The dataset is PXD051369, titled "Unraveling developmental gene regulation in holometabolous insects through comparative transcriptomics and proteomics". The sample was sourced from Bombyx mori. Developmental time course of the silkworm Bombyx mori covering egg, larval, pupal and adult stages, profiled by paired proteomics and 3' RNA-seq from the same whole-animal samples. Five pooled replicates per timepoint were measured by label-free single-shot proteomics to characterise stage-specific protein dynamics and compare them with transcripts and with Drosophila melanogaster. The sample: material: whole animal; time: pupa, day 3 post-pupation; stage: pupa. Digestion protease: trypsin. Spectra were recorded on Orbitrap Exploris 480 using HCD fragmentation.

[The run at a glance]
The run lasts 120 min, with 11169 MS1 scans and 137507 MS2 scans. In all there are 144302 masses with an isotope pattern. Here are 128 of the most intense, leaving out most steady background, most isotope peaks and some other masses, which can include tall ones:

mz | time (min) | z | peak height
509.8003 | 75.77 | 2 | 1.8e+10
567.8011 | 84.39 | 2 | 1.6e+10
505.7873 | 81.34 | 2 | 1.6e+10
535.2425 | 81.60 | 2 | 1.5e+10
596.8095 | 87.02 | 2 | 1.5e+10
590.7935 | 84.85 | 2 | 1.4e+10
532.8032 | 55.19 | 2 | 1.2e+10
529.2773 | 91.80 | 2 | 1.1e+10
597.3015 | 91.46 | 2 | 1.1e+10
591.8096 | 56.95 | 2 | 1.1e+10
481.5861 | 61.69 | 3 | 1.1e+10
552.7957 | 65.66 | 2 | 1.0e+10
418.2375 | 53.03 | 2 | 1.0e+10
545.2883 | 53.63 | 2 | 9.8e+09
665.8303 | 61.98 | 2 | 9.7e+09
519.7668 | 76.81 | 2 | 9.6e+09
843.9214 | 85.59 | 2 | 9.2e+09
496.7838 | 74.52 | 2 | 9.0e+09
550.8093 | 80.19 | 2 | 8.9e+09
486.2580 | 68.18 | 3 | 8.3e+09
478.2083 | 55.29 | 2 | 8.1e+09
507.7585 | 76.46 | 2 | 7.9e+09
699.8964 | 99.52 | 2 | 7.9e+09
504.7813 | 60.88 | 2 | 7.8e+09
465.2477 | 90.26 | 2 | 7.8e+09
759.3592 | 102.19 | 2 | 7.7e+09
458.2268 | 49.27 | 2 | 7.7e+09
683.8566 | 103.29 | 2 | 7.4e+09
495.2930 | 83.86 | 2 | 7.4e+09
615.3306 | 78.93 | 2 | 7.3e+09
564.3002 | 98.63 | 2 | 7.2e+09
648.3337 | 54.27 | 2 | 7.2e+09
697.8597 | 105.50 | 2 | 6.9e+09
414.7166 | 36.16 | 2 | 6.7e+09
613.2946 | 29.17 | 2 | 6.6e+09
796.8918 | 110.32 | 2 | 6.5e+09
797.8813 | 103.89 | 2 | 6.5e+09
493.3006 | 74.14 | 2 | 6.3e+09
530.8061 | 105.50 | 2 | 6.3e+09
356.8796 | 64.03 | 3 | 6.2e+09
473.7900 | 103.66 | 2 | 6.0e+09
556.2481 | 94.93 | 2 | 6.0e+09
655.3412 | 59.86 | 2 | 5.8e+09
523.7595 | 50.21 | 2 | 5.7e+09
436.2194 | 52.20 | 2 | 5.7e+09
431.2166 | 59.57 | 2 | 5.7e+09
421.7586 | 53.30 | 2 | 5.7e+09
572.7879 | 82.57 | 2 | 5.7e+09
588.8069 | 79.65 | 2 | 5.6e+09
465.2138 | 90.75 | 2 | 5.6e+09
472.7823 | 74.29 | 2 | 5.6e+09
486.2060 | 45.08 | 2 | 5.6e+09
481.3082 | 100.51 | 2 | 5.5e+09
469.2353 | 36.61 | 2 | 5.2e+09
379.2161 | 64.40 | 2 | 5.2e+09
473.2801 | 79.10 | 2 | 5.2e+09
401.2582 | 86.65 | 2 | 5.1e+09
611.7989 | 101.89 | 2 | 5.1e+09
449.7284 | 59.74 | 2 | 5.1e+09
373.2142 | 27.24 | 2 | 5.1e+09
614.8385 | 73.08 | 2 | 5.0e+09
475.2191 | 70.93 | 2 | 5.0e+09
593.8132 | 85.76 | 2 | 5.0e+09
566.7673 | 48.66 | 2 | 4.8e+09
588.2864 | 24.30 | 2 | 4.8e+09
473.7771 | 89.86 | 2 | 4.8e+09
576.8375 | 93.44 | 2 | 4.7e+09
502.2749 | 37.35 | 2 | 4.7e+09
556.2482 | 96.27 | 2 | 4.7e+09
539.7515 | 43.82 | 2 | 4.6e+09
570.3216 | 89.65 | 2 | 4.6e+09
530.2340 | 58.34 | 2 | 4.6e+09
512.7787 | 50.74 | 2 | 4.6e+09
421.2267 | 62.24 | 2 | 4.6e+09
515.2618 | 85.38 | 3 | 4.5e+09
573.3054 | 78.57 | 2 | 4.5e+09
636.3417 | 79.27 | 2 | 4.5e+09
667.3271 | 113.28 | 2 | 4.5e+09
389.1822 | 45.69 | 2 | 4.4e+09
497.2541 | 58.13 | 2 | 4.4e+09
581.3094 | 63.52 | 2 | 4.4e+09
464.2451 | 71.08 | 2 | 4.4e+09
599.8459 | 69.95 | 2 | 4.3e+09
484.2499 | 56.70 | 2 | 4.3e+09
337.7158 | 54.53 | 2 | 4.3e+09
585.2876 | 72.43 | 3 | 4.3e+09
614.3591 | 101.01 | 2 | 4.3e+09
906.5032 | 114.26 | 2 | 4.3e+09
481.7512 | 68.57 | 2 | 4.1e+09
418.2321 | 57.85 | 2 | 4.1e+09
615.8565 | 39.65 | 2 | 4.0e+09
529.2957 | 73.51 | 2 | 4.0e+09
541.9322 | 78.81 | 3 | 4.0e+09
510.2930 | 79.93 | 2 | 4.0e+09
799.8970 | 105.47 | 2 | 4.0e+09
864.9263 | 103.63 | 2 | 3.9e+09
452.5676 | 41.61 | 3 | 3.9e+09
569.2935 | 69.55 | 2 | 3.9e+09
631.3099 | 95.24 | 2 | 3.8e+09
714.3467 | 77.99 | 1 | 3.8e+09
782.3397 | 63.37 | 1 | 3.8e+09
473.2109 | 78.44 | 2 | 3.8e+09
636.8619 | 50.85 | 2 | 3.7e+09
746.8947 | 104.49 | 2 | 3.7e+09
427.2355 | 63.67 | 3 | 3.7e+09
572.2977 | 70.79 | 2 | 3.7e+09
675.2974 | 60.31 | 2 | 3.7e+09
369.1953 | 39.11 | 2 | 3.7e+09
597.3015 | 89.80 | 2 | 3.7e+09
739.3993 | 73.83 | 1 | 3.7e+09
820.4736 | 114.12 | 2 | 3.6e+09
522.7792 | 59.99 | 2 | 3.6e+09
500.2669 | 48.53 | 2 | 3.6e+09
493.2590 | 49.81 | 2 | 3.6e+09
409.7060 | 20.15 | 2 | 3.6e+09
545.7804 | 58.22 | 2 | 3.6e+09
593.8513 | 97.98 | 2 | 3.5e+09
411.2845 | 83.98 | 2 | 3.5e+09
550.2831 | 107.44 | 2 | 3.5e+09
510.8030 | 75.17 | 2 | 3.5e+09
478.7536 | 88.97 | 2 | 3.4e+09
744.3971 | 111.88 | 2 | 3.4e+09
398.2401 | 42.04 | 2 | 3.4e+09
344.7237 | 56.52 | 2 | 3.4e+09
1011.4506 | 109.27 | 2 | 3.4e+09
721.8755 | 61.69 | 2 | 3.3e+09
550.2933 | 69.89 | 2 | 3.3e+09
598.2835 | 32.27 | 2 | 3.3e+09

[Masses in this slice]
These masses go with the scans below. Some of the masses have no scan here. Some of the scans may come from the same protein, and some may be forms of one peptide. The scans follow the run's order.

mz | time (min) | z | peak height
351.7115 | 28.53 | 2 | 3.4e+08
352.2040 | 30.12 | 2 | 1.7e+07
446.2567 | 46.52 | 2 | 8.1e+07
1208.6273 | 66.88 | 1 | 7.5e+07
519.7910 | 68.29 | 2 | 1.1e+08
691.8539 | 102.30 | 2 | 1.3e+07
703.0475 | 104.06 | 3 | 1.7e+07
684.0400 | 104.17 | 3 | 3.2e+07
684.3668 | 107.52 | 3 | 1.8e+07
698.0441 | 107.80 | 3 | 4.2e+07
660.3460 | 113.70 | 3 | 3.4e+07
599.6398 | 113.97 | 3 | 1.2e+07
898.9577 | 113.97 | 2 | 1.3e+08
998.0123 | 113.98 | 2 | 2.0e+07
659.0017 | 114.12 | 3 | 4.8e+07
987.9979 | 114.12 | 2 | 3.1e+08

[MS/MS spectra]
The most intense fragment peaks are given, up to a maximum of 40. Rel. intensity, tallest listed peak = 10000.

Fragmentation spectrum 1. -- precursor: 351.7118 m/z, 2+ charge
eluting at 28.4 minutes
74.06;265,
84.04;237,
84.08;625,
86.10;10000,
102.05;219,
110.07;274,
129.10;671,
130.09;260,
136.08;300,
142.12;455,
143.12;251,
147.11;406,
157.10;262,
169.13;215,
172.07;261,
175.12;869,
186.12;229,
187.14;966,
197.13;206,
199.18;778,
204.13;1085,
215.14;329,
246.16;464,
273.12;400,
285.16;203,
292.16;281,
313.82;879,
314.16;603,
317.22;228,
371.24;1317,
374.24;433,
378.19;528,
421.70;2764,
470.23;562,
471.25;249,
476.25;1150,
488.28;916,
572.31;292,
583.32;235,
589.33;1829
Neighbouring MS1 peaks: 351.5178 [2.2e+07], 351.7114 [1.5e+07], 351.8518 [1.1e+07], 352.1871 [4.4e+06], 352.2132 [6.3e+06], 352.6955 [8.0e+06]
Explained peaks:
ion	m/z
y1 +K	147.11
y2 +G	204.13
y3 +L	317.22
y4 +G	374.24
y5 +N	488.28
y6 +T	589.33
b2 +LT	215.14
y1-H2O	129.10
y1-NH3	130.09
y2-H2O	186.12
y5-NH3	471.25
y6-NH3	572.31
b2-H2O	197.13
a2	187.14
internal-NG	172.07
internal-TNG	273.12
internal-NGL	285.16
imm T	74.06
imm K-NH3	84.08
imm L/I	86.10
Peptide matches:
1) LTNGLGK | fairly confident

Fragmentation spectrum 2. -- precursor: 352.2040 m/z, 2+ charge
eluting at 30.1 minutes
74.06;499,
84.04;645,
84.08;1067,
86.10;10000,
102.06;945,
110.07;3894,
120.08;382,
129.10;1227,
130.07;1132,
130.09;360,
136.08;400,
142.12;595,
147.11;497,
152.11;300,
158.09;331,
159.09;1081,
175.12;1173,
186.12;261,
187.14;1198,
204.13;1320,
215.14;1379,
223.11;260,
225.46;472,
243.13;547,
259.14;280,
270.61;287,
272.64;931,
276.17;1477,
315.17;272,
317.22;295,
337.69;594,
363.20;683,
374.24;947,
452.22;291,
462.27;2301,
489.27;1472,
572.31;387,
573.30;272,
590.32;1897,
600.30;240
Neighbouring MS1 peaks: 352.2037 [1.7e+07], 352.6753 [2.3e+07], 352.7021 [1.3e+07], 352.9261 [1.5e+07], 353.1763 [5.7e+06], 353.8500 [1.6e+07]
Compared with scan 1, the neutral mass is about 0.98 Da heavier. Recurring here: scan 1's b2, y1, y2, y3 and y4. Moved by the same mass: scan 1's y5 to 489.27, y6 to 590.32.
Explained peaks:
ion	m/z
y1 +K	147.11
y2 +G	204.13
y3 +L	317.22
y4 +G	374.24
y5 +N(deam)	489.27
y6 +T	590.32
b2 +LT	215.14
y1-H2O	129.10
y1-NH3	130.09
y2-H2O	186.12
y6-H2O	572.31
a2	187.14
imm T	74.06
imm K-NH3	84.08
imm L/I	86.10
Peptide matches:
1) LTN(deam)GLGK | confident

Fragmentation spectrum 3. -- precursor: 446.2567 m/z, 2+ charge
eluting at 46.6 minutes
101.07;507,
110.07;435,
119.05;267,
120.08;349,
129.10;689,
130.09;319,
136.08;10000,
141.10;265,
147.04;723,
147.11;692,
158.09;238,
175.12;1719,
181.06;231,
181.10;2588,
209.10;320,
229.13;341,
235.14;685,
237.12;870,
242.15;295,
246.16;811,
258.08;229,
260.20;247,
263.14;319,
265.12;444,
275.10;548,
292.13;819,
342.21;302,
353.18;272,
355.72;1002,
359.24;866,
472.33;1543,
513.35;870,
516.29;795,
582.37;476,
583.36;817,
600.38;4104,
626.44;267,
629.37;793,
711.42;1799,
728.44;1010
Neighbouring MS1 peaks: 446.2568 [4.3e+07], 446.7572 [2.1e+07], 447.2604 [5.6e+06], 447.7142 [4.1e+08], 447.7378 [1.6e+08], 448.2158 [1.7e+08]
Explained peaks:
ion	m/z
y1 +R	175.12
y2 +A	246.16
y3 +L	359.24
y4 +L	472.33
y5 +Q	600.38
y6 +Q	728.44
b2 +YQ	292.13
y1-NH3	158.09
y2-NH3	229.13
y3-NH3	342.21
y5-NH3	583.36
y6-NH3	711.42
b2-NH3	275.10
internal-QL	242.15
imm Q	101.07
imm Y	136.08
Peptide matches:
1) YQQLLAR | tentative
2) YQQILAR | tentative

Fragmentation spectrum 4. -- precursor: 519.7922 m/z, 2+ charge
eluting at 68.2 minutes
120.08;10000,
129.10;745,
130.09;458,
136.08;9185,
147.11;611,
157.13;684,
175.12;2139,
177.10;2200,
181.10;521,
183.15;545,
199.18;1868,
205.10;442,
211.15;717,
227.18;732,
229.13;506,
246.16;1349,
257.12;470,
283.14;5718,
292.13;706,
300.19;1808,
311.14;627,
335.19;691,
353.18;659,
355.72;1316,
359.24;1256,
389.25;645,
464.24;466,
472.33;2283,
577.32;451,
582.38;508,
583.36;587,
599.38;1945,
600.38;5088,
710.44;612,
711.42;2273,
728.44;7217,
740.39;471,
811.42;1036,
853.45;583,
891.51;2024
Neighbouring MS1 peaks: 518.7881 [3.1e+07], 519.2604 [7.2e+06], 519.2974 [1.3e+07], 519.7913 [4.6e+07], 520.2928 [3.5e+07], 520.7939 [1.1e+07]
Explained peaks:
ion	m/z
y1 +R	175.12
y2 +A	246.16
y3 +L	359.24
y4 +L	472.33
y5 +Q	600.38
y6 +Q	728.44
y7 +Y	891.51
b2 +FY	311.14
y2-NH3	229.13
y5-NH3	583.36
y6-NH3	711.42
a2	283.14
internal-LL-CO	199.18
internal-LL	227.18
internal-QQ	257.12
internal-YQ	292.13
imm F	120.08
imm Y	136.08
Peptide matches:
1) FYQQLLAR | confident

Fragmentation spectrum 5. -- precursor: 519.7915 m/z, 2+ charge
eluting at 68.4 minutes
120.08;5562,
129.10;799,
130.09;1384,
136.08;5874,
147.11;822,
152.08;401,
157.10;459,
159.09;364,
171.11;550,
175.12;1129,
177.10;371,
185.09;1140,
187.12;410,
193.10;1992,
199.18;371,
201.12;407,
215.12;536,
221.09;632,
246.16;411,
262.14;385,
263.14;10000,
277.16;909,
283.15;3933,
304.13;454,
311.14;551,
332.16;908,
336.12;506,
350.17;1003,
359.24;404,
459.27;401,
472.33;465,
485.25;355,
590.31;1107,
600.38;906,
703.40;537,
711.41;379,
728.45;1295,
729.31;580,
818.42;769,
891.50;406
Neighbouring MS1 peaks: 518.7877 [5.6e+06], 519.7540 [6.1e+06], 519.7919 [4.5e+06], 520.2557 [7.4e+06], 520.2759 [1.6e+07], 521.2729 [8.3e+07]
The same precursor as scan 4 and at about the same time. The peaks in common include that scan's b2, y1, y2, y3, y4, y5, y6 and y7.
Explained peaks:
ion	m/z
y1 +R	175.12
y2 +A	246.16
y3 +L	359.24
y4 +L	472.33
y5 +Q	600.38
y6 +Q	728.45
y7 +Y	891.50
b2 +FY	311.14
y6-NH3	711.41
a2	283.15
imm F	120.08
imm Y	136.08
Peptide matches:
1) FYQQLLAR | confident

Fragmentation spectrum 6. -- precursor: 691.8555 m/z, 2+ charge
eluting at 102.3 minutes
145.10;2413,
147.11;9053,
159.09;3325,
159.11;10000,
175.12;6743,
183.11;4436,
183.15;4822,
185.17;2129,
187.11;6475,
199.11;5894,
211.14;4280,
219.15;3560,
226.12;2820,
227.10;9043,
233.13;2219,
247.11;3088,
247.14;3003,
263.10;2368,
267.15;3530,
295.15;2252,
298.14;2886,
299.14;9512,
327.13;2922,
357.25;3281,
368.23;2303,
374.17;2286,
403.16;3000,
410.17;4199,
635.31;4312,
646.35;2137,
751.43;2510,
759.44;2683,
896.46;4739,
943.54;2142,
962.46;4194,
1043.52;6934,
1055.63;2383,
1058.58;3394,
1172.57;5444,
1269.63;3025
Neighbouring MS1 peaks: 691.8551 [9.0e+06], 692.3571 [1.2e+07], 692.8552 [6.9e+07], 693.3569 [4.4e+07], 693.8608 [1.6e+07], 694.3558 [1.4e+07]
Explained peaks:
ion	m/z
y1 +K	147.11
y3 +PI	357.25
y7	896.46
y8 +F	1043.52
y9 +E	1172.57
y10 +P	1269.63
y10 2+	635.31
b2 +IP	211.14
a2	183.15
internal-PEF	374.17
imm W	159.09
Peptide matches:
1) IPEFSW(ox)YSPIK | leaning

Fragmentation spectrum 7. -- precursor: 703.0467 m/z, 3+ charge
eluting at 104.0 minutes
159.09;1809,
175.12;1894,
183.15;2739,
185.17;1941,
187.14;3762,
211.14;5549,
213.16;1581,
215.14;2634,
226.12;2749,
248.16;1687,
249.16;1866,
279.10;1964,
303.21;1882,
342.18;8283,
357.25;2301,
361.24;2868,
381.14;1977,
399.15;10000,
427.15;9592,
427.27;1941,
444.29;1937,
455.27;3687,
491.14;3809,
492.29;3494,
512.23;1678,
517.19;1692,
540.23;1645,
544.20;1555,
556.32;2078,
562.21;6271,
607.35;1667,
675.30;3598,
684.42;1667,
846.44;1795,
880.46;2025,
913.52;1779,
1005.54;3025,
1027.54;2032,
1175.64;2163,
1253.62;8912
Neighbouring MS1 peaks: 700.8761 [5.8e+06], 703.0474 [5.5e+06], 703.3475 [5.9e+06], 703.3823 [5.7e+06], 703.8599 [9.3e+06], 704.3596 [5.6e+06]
Explained peaks:
ion	m/z
y3 +PIK	357.25
y4 +S	444.29
y5 +Y	607.35
y7 +SW	880.46
y8 +F	1027.54
y10 +PE	1253.62
b2 +LT	215.14
b6	556.32
a2	187.14
imm W	159.09
Peptide matches:
1) LTNGLGK(cam)IPEFSWYSPIK | doubtful

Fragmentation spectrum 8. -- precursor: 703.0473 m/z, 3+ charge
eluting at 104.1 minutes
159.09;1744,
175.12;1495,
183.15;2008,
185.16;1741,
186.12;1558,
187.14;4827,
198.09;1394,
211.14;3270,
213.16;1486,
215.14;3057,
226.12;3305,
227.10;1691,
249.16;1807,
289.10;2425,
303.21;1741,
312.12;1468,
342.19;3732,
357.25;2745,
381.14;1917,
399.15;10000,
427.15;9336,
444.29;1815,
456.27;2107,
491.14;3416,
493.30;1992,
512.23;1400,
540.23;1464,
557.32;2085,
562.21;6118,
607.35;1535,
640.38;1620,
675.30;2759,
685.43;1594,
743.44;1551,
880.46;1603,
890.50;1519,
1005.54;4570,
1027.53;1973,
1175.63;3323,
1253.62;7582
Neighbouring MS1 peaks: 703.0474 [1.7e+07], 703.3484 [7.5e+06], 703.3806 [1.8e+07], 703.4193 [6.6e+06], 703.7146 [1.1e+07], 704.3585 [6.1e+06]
Explained peaks:
ion	m/z
y3 +PIK	357.25
y4 +S	444.29
y5 +Y	607.35
y7 +SW	880.46
y8 +F	1027.53
y10 +PE	1253.62
b2 +LT	215.14
a2	187.14
imm W	159.09
Peptide matches:
1) LTNGLGK(cam)IPEFSWYSPIK | doubtful

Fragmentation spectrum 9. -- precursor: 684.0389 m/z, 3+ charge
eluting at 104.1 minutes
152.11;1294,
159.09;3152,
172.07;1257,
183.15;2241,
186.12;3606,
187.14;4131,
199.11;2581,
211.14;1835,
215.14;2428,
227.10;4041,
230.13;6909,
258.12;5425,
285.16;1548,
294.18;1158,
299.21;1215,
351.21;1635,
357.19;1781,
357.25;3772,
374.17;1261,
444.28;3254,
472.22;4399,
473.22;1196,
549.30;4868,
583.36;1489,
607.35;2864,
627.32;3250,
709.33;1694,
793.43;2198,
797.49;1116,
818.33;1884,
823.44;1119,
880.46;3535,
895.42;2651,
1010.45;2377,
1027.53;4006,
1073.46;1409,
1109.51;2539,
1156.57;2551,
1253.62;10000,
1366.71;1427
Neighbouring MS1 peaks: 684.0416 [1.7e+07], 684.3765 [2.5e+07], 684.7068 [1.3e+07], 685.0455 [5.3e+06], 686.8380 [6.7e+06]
Explained peaks:
ion	m/z
y3 +PIK	357.25
y4 +S	444.28
y5 +Y	607.35
y6 +W	793.43
y7 +S	880.46
y8 +F	1027.53
y9 +E	1156.57
y10 +P	1253.62
y10 2+	627.32
y11 +I	1366.71
b2 +LT	215.14
b8	797.49
a2	187.14
internal-NG	172.07
internal-IP-CO	183.15
internal-GK	186.12
internal-PE-CO	199.11
internal-IP	211.14
internal-PE	227.10
internal-NGL	285.16
internal-LGK	299.21
internal-PEF	374.17
imm W	159.09
Peptide matches:
1) LTNGLGKIPEFSWYSPIK | confident

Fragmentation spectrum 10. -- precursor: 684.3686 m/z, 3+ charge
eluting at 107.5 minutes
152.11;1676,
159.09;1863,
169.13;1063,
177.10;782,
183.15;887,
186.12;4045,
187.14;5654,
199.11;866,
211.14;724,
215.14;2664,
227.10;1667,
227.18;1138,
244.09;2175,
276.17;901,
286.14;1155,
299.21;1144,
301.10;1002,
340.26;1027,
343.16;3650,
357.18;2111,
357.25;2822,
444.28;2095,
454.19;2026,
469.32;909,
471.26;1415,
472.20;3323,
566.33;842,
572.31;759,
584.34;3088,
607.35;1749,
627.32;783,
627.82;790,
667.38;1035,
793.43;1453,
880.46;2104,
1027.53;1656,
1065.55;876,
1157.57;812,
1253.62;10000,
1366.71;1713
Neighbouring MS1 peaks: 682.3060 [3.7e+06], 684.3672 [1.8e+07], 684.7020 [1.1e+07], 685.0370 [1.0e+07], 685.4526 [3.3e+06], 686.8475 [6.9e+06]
Against scan 9, this peptide measures about 0.99 Da heavier. Recurring here: scan 9's y4, y5, y6, y7, y8, y10, y10 2+ and y11.
Explained peaks:
ion	m/z
y3 +PIK	357.25
y4 +S	444.28
y5 +Y	607.35
y6 +W	793.43
y7 +S	880.46
y8 +F	1027.53
y10 +PE	1253.62
y10 2+	627.32
y11 +I	1366.71
b2 +LT	215.14
b7-H2O	667.38
a2	187.14
internal-IP-CO	183.15
internal-GK	186.12
internal-PE-CO	199.11
internal-IP	211.14
internal-PE	227.10
internal-N(deam)GL	286.14
internal-LGK	299.21
internal-N(deam)GLG	343.16
imm W	159.09
y10 2+ isotope	627.82
Peptide matches:
1) LTN(deam)GLGKIPEFSWYSPIK | leaning

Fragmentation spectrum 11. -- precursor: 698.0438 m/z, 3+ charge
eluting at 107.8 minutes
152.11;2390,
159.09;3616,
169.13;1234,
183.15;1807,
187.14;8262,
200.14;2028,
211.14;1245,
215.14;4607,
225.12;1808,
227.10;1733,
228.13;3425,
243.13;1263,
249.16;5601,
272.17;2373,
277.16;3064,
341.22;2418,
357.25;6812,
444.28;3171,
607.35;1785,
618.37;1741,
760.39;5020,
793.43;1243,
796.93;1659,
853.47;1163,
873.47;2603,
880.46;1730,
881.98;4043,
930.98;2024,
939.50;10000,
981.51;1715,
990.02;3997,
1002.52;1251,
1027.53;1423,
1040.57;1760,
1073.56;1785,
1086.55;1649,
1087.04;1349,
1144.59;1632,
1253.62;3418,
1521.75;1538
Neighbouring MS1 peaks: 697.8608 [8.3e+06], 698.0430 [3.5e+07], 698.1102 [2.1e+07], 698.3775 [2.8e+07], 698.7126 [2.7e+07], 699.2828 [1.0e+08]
Explained peaks: nothing assigned
Peptide matches: not identified

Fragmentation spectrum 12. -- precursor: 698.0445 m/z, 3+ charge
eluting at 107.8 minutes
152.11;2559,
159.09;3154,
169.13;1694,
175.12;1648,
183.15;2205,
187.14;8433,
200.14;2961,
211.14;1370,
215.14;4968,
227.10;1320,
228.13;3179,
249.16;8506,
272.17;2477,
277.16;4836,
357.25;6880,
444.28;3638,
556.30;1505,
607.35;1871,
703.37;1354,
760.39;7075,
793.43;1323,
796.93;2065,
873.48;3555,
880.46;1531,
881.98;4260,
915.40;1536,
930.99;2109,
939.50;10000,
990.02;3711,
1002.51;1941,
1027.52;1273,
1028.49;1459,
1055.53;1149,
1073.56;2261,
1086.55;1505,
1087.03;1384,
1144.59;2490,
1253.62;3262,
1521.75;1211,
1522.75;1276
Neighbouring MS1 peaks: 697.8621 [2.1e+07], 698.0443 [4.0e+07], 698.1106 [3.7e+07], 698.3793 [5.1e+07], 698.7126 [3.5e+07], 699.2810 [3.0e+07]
Explained peaks:
ion	m/z
y3 +PIK	357.25
y4 +S	444.28
y5 +Y	607.35
y6 +W	793.43
y7 +S	880.46
y8 +F	1027.52
y10 +PE	1253.62
y16 2+	939.50
y17 2+ +T	990.02
b2 +LT	215.14
y12-NH3 2+	760.39
y15-H2O 2+	873.48
y16-NH3 2+	930.99
a2	187.14
internal-IP-CO	183.15
internal-GK(ac)-CO	200.14
internal-IP	211.14
internal-PE	227.10
internal-GK(ac)	228.13
imm W	159.09
Peptide matches:
1) LTNGLGK(ac)IPEFSWYSPIK | doubtful

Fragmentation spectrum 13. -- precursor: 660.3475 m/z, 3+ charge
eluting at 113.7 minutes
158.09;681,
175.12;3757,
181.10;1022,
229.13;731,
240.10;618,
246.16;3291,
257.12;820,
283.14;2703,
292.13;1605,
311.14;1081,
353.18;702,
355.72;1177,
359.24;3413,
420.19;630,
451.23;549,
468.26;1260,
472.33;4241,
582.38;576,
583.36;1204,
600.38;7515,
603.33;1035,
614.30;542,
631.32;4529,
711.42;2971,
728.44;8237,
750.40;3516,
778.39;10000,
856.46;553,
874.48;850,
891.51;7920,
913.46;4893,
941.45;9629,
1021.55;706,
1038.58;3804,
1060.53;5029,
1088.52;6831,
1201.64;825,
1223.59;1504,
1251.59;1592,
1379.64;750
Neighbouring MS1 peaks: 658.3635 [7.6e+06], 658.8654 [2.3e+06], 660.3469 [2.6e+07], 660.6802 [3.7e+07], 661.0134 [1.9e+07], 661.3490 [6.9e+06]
Against scan 4, the neutral mass is about 940.45 Da heavier. Recurring here: scan 4's y1, y2, y3, y4, y5, y6 and y7. Shifted by that mass: scan 4's b2 to 1251.59 (b9 here).
Explained peaks:
ion	m/z
y1 +R	175.12
y2 +A	246.16
y3 +L	359.24
y4 +L	472.33
y5 +Q	600.38
y6 +Q	728.44
y7 +Y	891.51
y8 +F	1038.58
y9 +Y	1201.64
b4	468.26
b5 +Y	631.32
b6 +F	778.39
b7 +Y	941.45
b8 +F	1088.52
b9 +Y	1251.59
b10 +Q	1379.64
y1-NH3	158.09
y2-NH3	229.13
y5-NH3	583.36
y6-NH3	711.42
y7-NH3	874.48
y8-NH3	1021.55
b4-NH3	451.23
b5-NH3	614.30
a5	603.33
a6	750.40
a7	913.46
a8	1060.53
a9	1223.59
internal-QQ	257.12
internal-YF-CO	283.14
internal-YQ	292.13
internal-YF	311.14
internal-YQQ	420.19
Peptide matches:
1) (+26)-RGEVYFYFYQQLLAR | leaning

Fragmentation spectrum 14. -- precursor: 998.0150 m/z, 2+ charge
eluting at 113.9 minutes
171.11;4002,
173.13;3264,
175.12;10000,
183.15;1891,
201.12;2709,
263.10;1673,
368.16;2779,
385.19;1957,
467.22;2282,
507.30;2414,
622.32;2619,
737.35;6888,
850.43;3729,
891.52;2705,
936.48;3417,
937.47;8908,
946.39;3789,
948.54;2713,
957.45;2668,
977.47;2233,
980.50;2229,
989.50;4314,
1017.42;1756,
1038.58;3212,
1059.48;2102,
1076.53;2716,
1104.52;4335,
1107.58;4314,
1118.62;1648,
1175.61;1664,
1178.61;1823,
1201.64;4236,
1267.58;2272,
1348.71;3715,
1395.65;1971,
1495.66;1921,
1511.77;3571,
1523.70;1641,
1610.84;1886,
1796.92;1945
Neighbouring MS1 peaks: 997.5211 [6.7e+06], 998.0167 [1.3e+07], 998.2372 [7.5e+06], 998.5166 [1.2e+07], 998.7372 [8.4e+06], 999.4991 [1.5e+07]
Against scan 4, the neutral mass is about 956.45 Da heavier. The peaks in common include that scan's y1 and y7. Shifted by that mass: that scan's b2 to 1267.58 (b9 here).
Explained peaks:
ion	m/z
y1 +R	175.12
y7	891.52
y8 +F	1038.58
y9 +Y	1201.64
y10 +F	1348.71
y11 +Y	1511.77
y12 +V	1610.84
y14 +GE	1796.92
b3 +(ac)-RGE	385.19
b7	957.45
b8 +F	1104.52
b9 +Y	1267.58
b10 +Q	1395.65
b11 +Q	1523.70
b3-NH3	368.16
b4-NH3	467.22
prec-NH3 2+	989.50
Peptide matches:
1) (ac)-RGEVYFYFYQQLLAR | fairly confident

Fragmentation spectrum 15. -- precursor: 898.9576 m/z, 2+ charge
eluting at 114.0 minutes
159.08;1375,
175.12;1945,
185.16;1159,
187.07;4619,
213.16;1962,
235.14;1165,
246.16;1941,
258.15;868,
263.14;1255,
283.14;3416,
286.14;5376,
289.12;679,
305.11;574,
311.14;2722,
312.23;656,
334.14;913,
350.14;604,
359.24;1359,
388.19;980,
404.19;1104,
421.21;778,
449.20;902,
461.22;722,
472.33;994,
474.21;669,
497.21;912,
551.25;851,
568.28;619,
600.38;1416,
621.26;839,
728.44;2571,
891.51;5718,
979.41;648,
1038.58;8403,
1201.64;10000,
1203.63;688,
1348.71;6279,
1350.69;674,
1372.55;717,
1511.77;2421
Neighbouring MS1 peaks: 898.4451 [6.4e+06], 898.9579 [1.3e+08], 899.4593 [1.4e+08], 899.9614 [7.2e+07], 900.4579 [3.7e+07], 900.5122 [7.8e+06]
Relative to scan 4, this peptide measures about 758.33 Da heavier. Recurring here: scan 4's y1, y2, y3, y4, y5, y6 and y7.
Explained peaks:
ion	m/z
y1 +R	175.12
y2 +A	246.16
y3 +L	359.24
y4 +L	472.33
y5 +Q	600.38
y6 +Q	728.44
y7 +Y	891.51
y8 +F	1038.58
y9 +Y	1201.64
y10 +F	1348.71
y11 +Y	1511.77
b2 +GE	187.07
b3 +V	286.14
b4 +Y	449.20
a2	159.08
a3	258.15
a4	421.21
internal-VY-CO	235.14
internal-VY	263.14
internal-YF-CO	283.14
internal-YF	311.14
internal-YFY	474.21
Peptide matches:
1) GEVYFYFYQQLLAR | confident

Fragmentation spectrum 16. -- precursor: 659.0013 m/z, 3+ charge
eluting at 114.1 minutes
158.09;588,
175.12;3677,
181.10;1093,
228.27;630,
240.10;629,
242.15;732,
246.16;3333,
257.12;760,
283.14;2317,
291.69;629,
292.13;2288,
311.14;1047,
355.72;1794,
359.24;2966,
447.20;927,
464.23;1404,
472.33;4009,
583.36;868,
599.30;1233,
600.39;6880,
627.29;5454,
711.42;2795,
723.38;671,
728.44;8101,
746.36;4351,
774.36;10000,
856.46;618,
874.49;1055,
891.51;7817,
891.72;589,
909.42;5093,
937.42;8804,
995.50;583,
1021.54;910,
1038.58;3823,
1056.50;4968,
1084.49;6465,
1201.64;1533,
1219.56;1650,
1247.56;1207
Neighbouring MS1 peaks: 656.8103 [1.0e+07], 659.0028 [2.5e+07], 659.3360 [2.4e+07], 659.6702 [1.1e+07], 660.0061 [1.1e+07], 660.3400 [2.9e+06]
Relative to scan 14, this peptide measures about 20.03 Da lighter. The peaks in common include that scan's y1, y7, y8 and y9. Shifted by that mass: that scan's b7 to 937.42, b8 to 1084.49, b9 to 1247.56.
Explained peaks:
ion	m/z
y1 +R	175.12
y2 +A	246.16
y3 +L	359.24
y4 +L	472.33
y5 +Q	600.39
y6 +Q	728.44
y7 +Y	891.51
y8 +F	1038.58
y9 +Y	1201.64
b4	464.23
b5 +Y	627.29
b6 +F	774.36
b7 +Y	937.42
b8 +F	1084.49
b9 +Y	1247.56
y1-NH3	158.09
y5-NH3	583.36
y6-NH3	711.42
y7-NH3	874.49
b4-NH3	447.20
a5	599.30
a6	746.36
a7	909.42
a8	1056.50
a9	1219.56
internal-QL	242.15
internal-QQ	257.12
internal-YF-CO	283.14
internal-YQ	292.13
internal-YF	311.14
Peptide matches:
1) RGEVYFYFYQQLLAR with a sodium ion in place of a proton (+21.982 Da); the site is not settled | fairly confident

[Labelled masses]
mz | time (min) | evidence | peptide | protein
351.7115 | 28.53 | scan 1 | LTNGLGK | SP2
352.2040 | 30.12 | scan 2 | LTN(deam)GLGK | SP2
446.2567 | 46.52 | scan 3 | YQQLLAR (I or L uncertain) | SP2
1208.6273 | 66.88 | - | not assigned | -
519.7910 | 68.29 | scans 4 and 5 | FYQQLLAR | SP2
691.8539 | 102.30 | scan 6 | IPEFSW(ox)YSPIK (uncertain) | SP2, if the peptide is right
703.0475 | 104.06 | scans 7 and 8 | LTNGLGK(cam)IPEFSWYSPIK (only a guess) | SP2, if the peptide is right
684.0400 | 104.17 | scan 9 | LTNGLGKIPEFSWYSPIK | SP2
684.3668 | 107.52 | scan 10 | LTN(deam)GLGKIPEFSWYSPIK (uncertain) | SP2, if the peptide is right
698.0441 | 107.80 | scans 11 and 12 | LTNGLGK(ac)IPEFSWYSPIK (only a guess) | SP2, if the peptide is right
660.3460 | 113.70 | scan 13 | (+26)-RGEVYFYFYQQLLAR (uncertain) | SP2, if the peptide is right
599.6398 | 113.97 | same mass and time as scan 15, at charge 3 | GEVYFYFYQQLLAR | SP2
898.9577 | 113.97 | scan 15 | GEVYFYFYQQLLAR | SP2
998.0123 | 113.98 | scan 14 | (ac)-RGEVYFYFYQQLLAR | SP2
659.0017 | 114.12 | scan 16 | RGEVYFYFYQQLLAR with a sodium ion in place of a proton (+21.982 Da); the site is not settled | SP2
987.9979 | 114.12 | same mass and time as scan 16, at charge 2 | RGEVYFYFYQQLLAR and a sodium ion in place of a proton (+21.982 Da), position not fixed by the fragments | SP2

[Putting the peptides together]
- Scans 1, 2, 3, 4, 5, 9, 14, 15 and 16: 6 peptides of Sex-specific storage-protein 2 (SP2, P20613). These scans cover residues 261-275 and 281-298 of its 704 residues. Scans 6, 7, 8, 10, 12 and 13 may belong here too.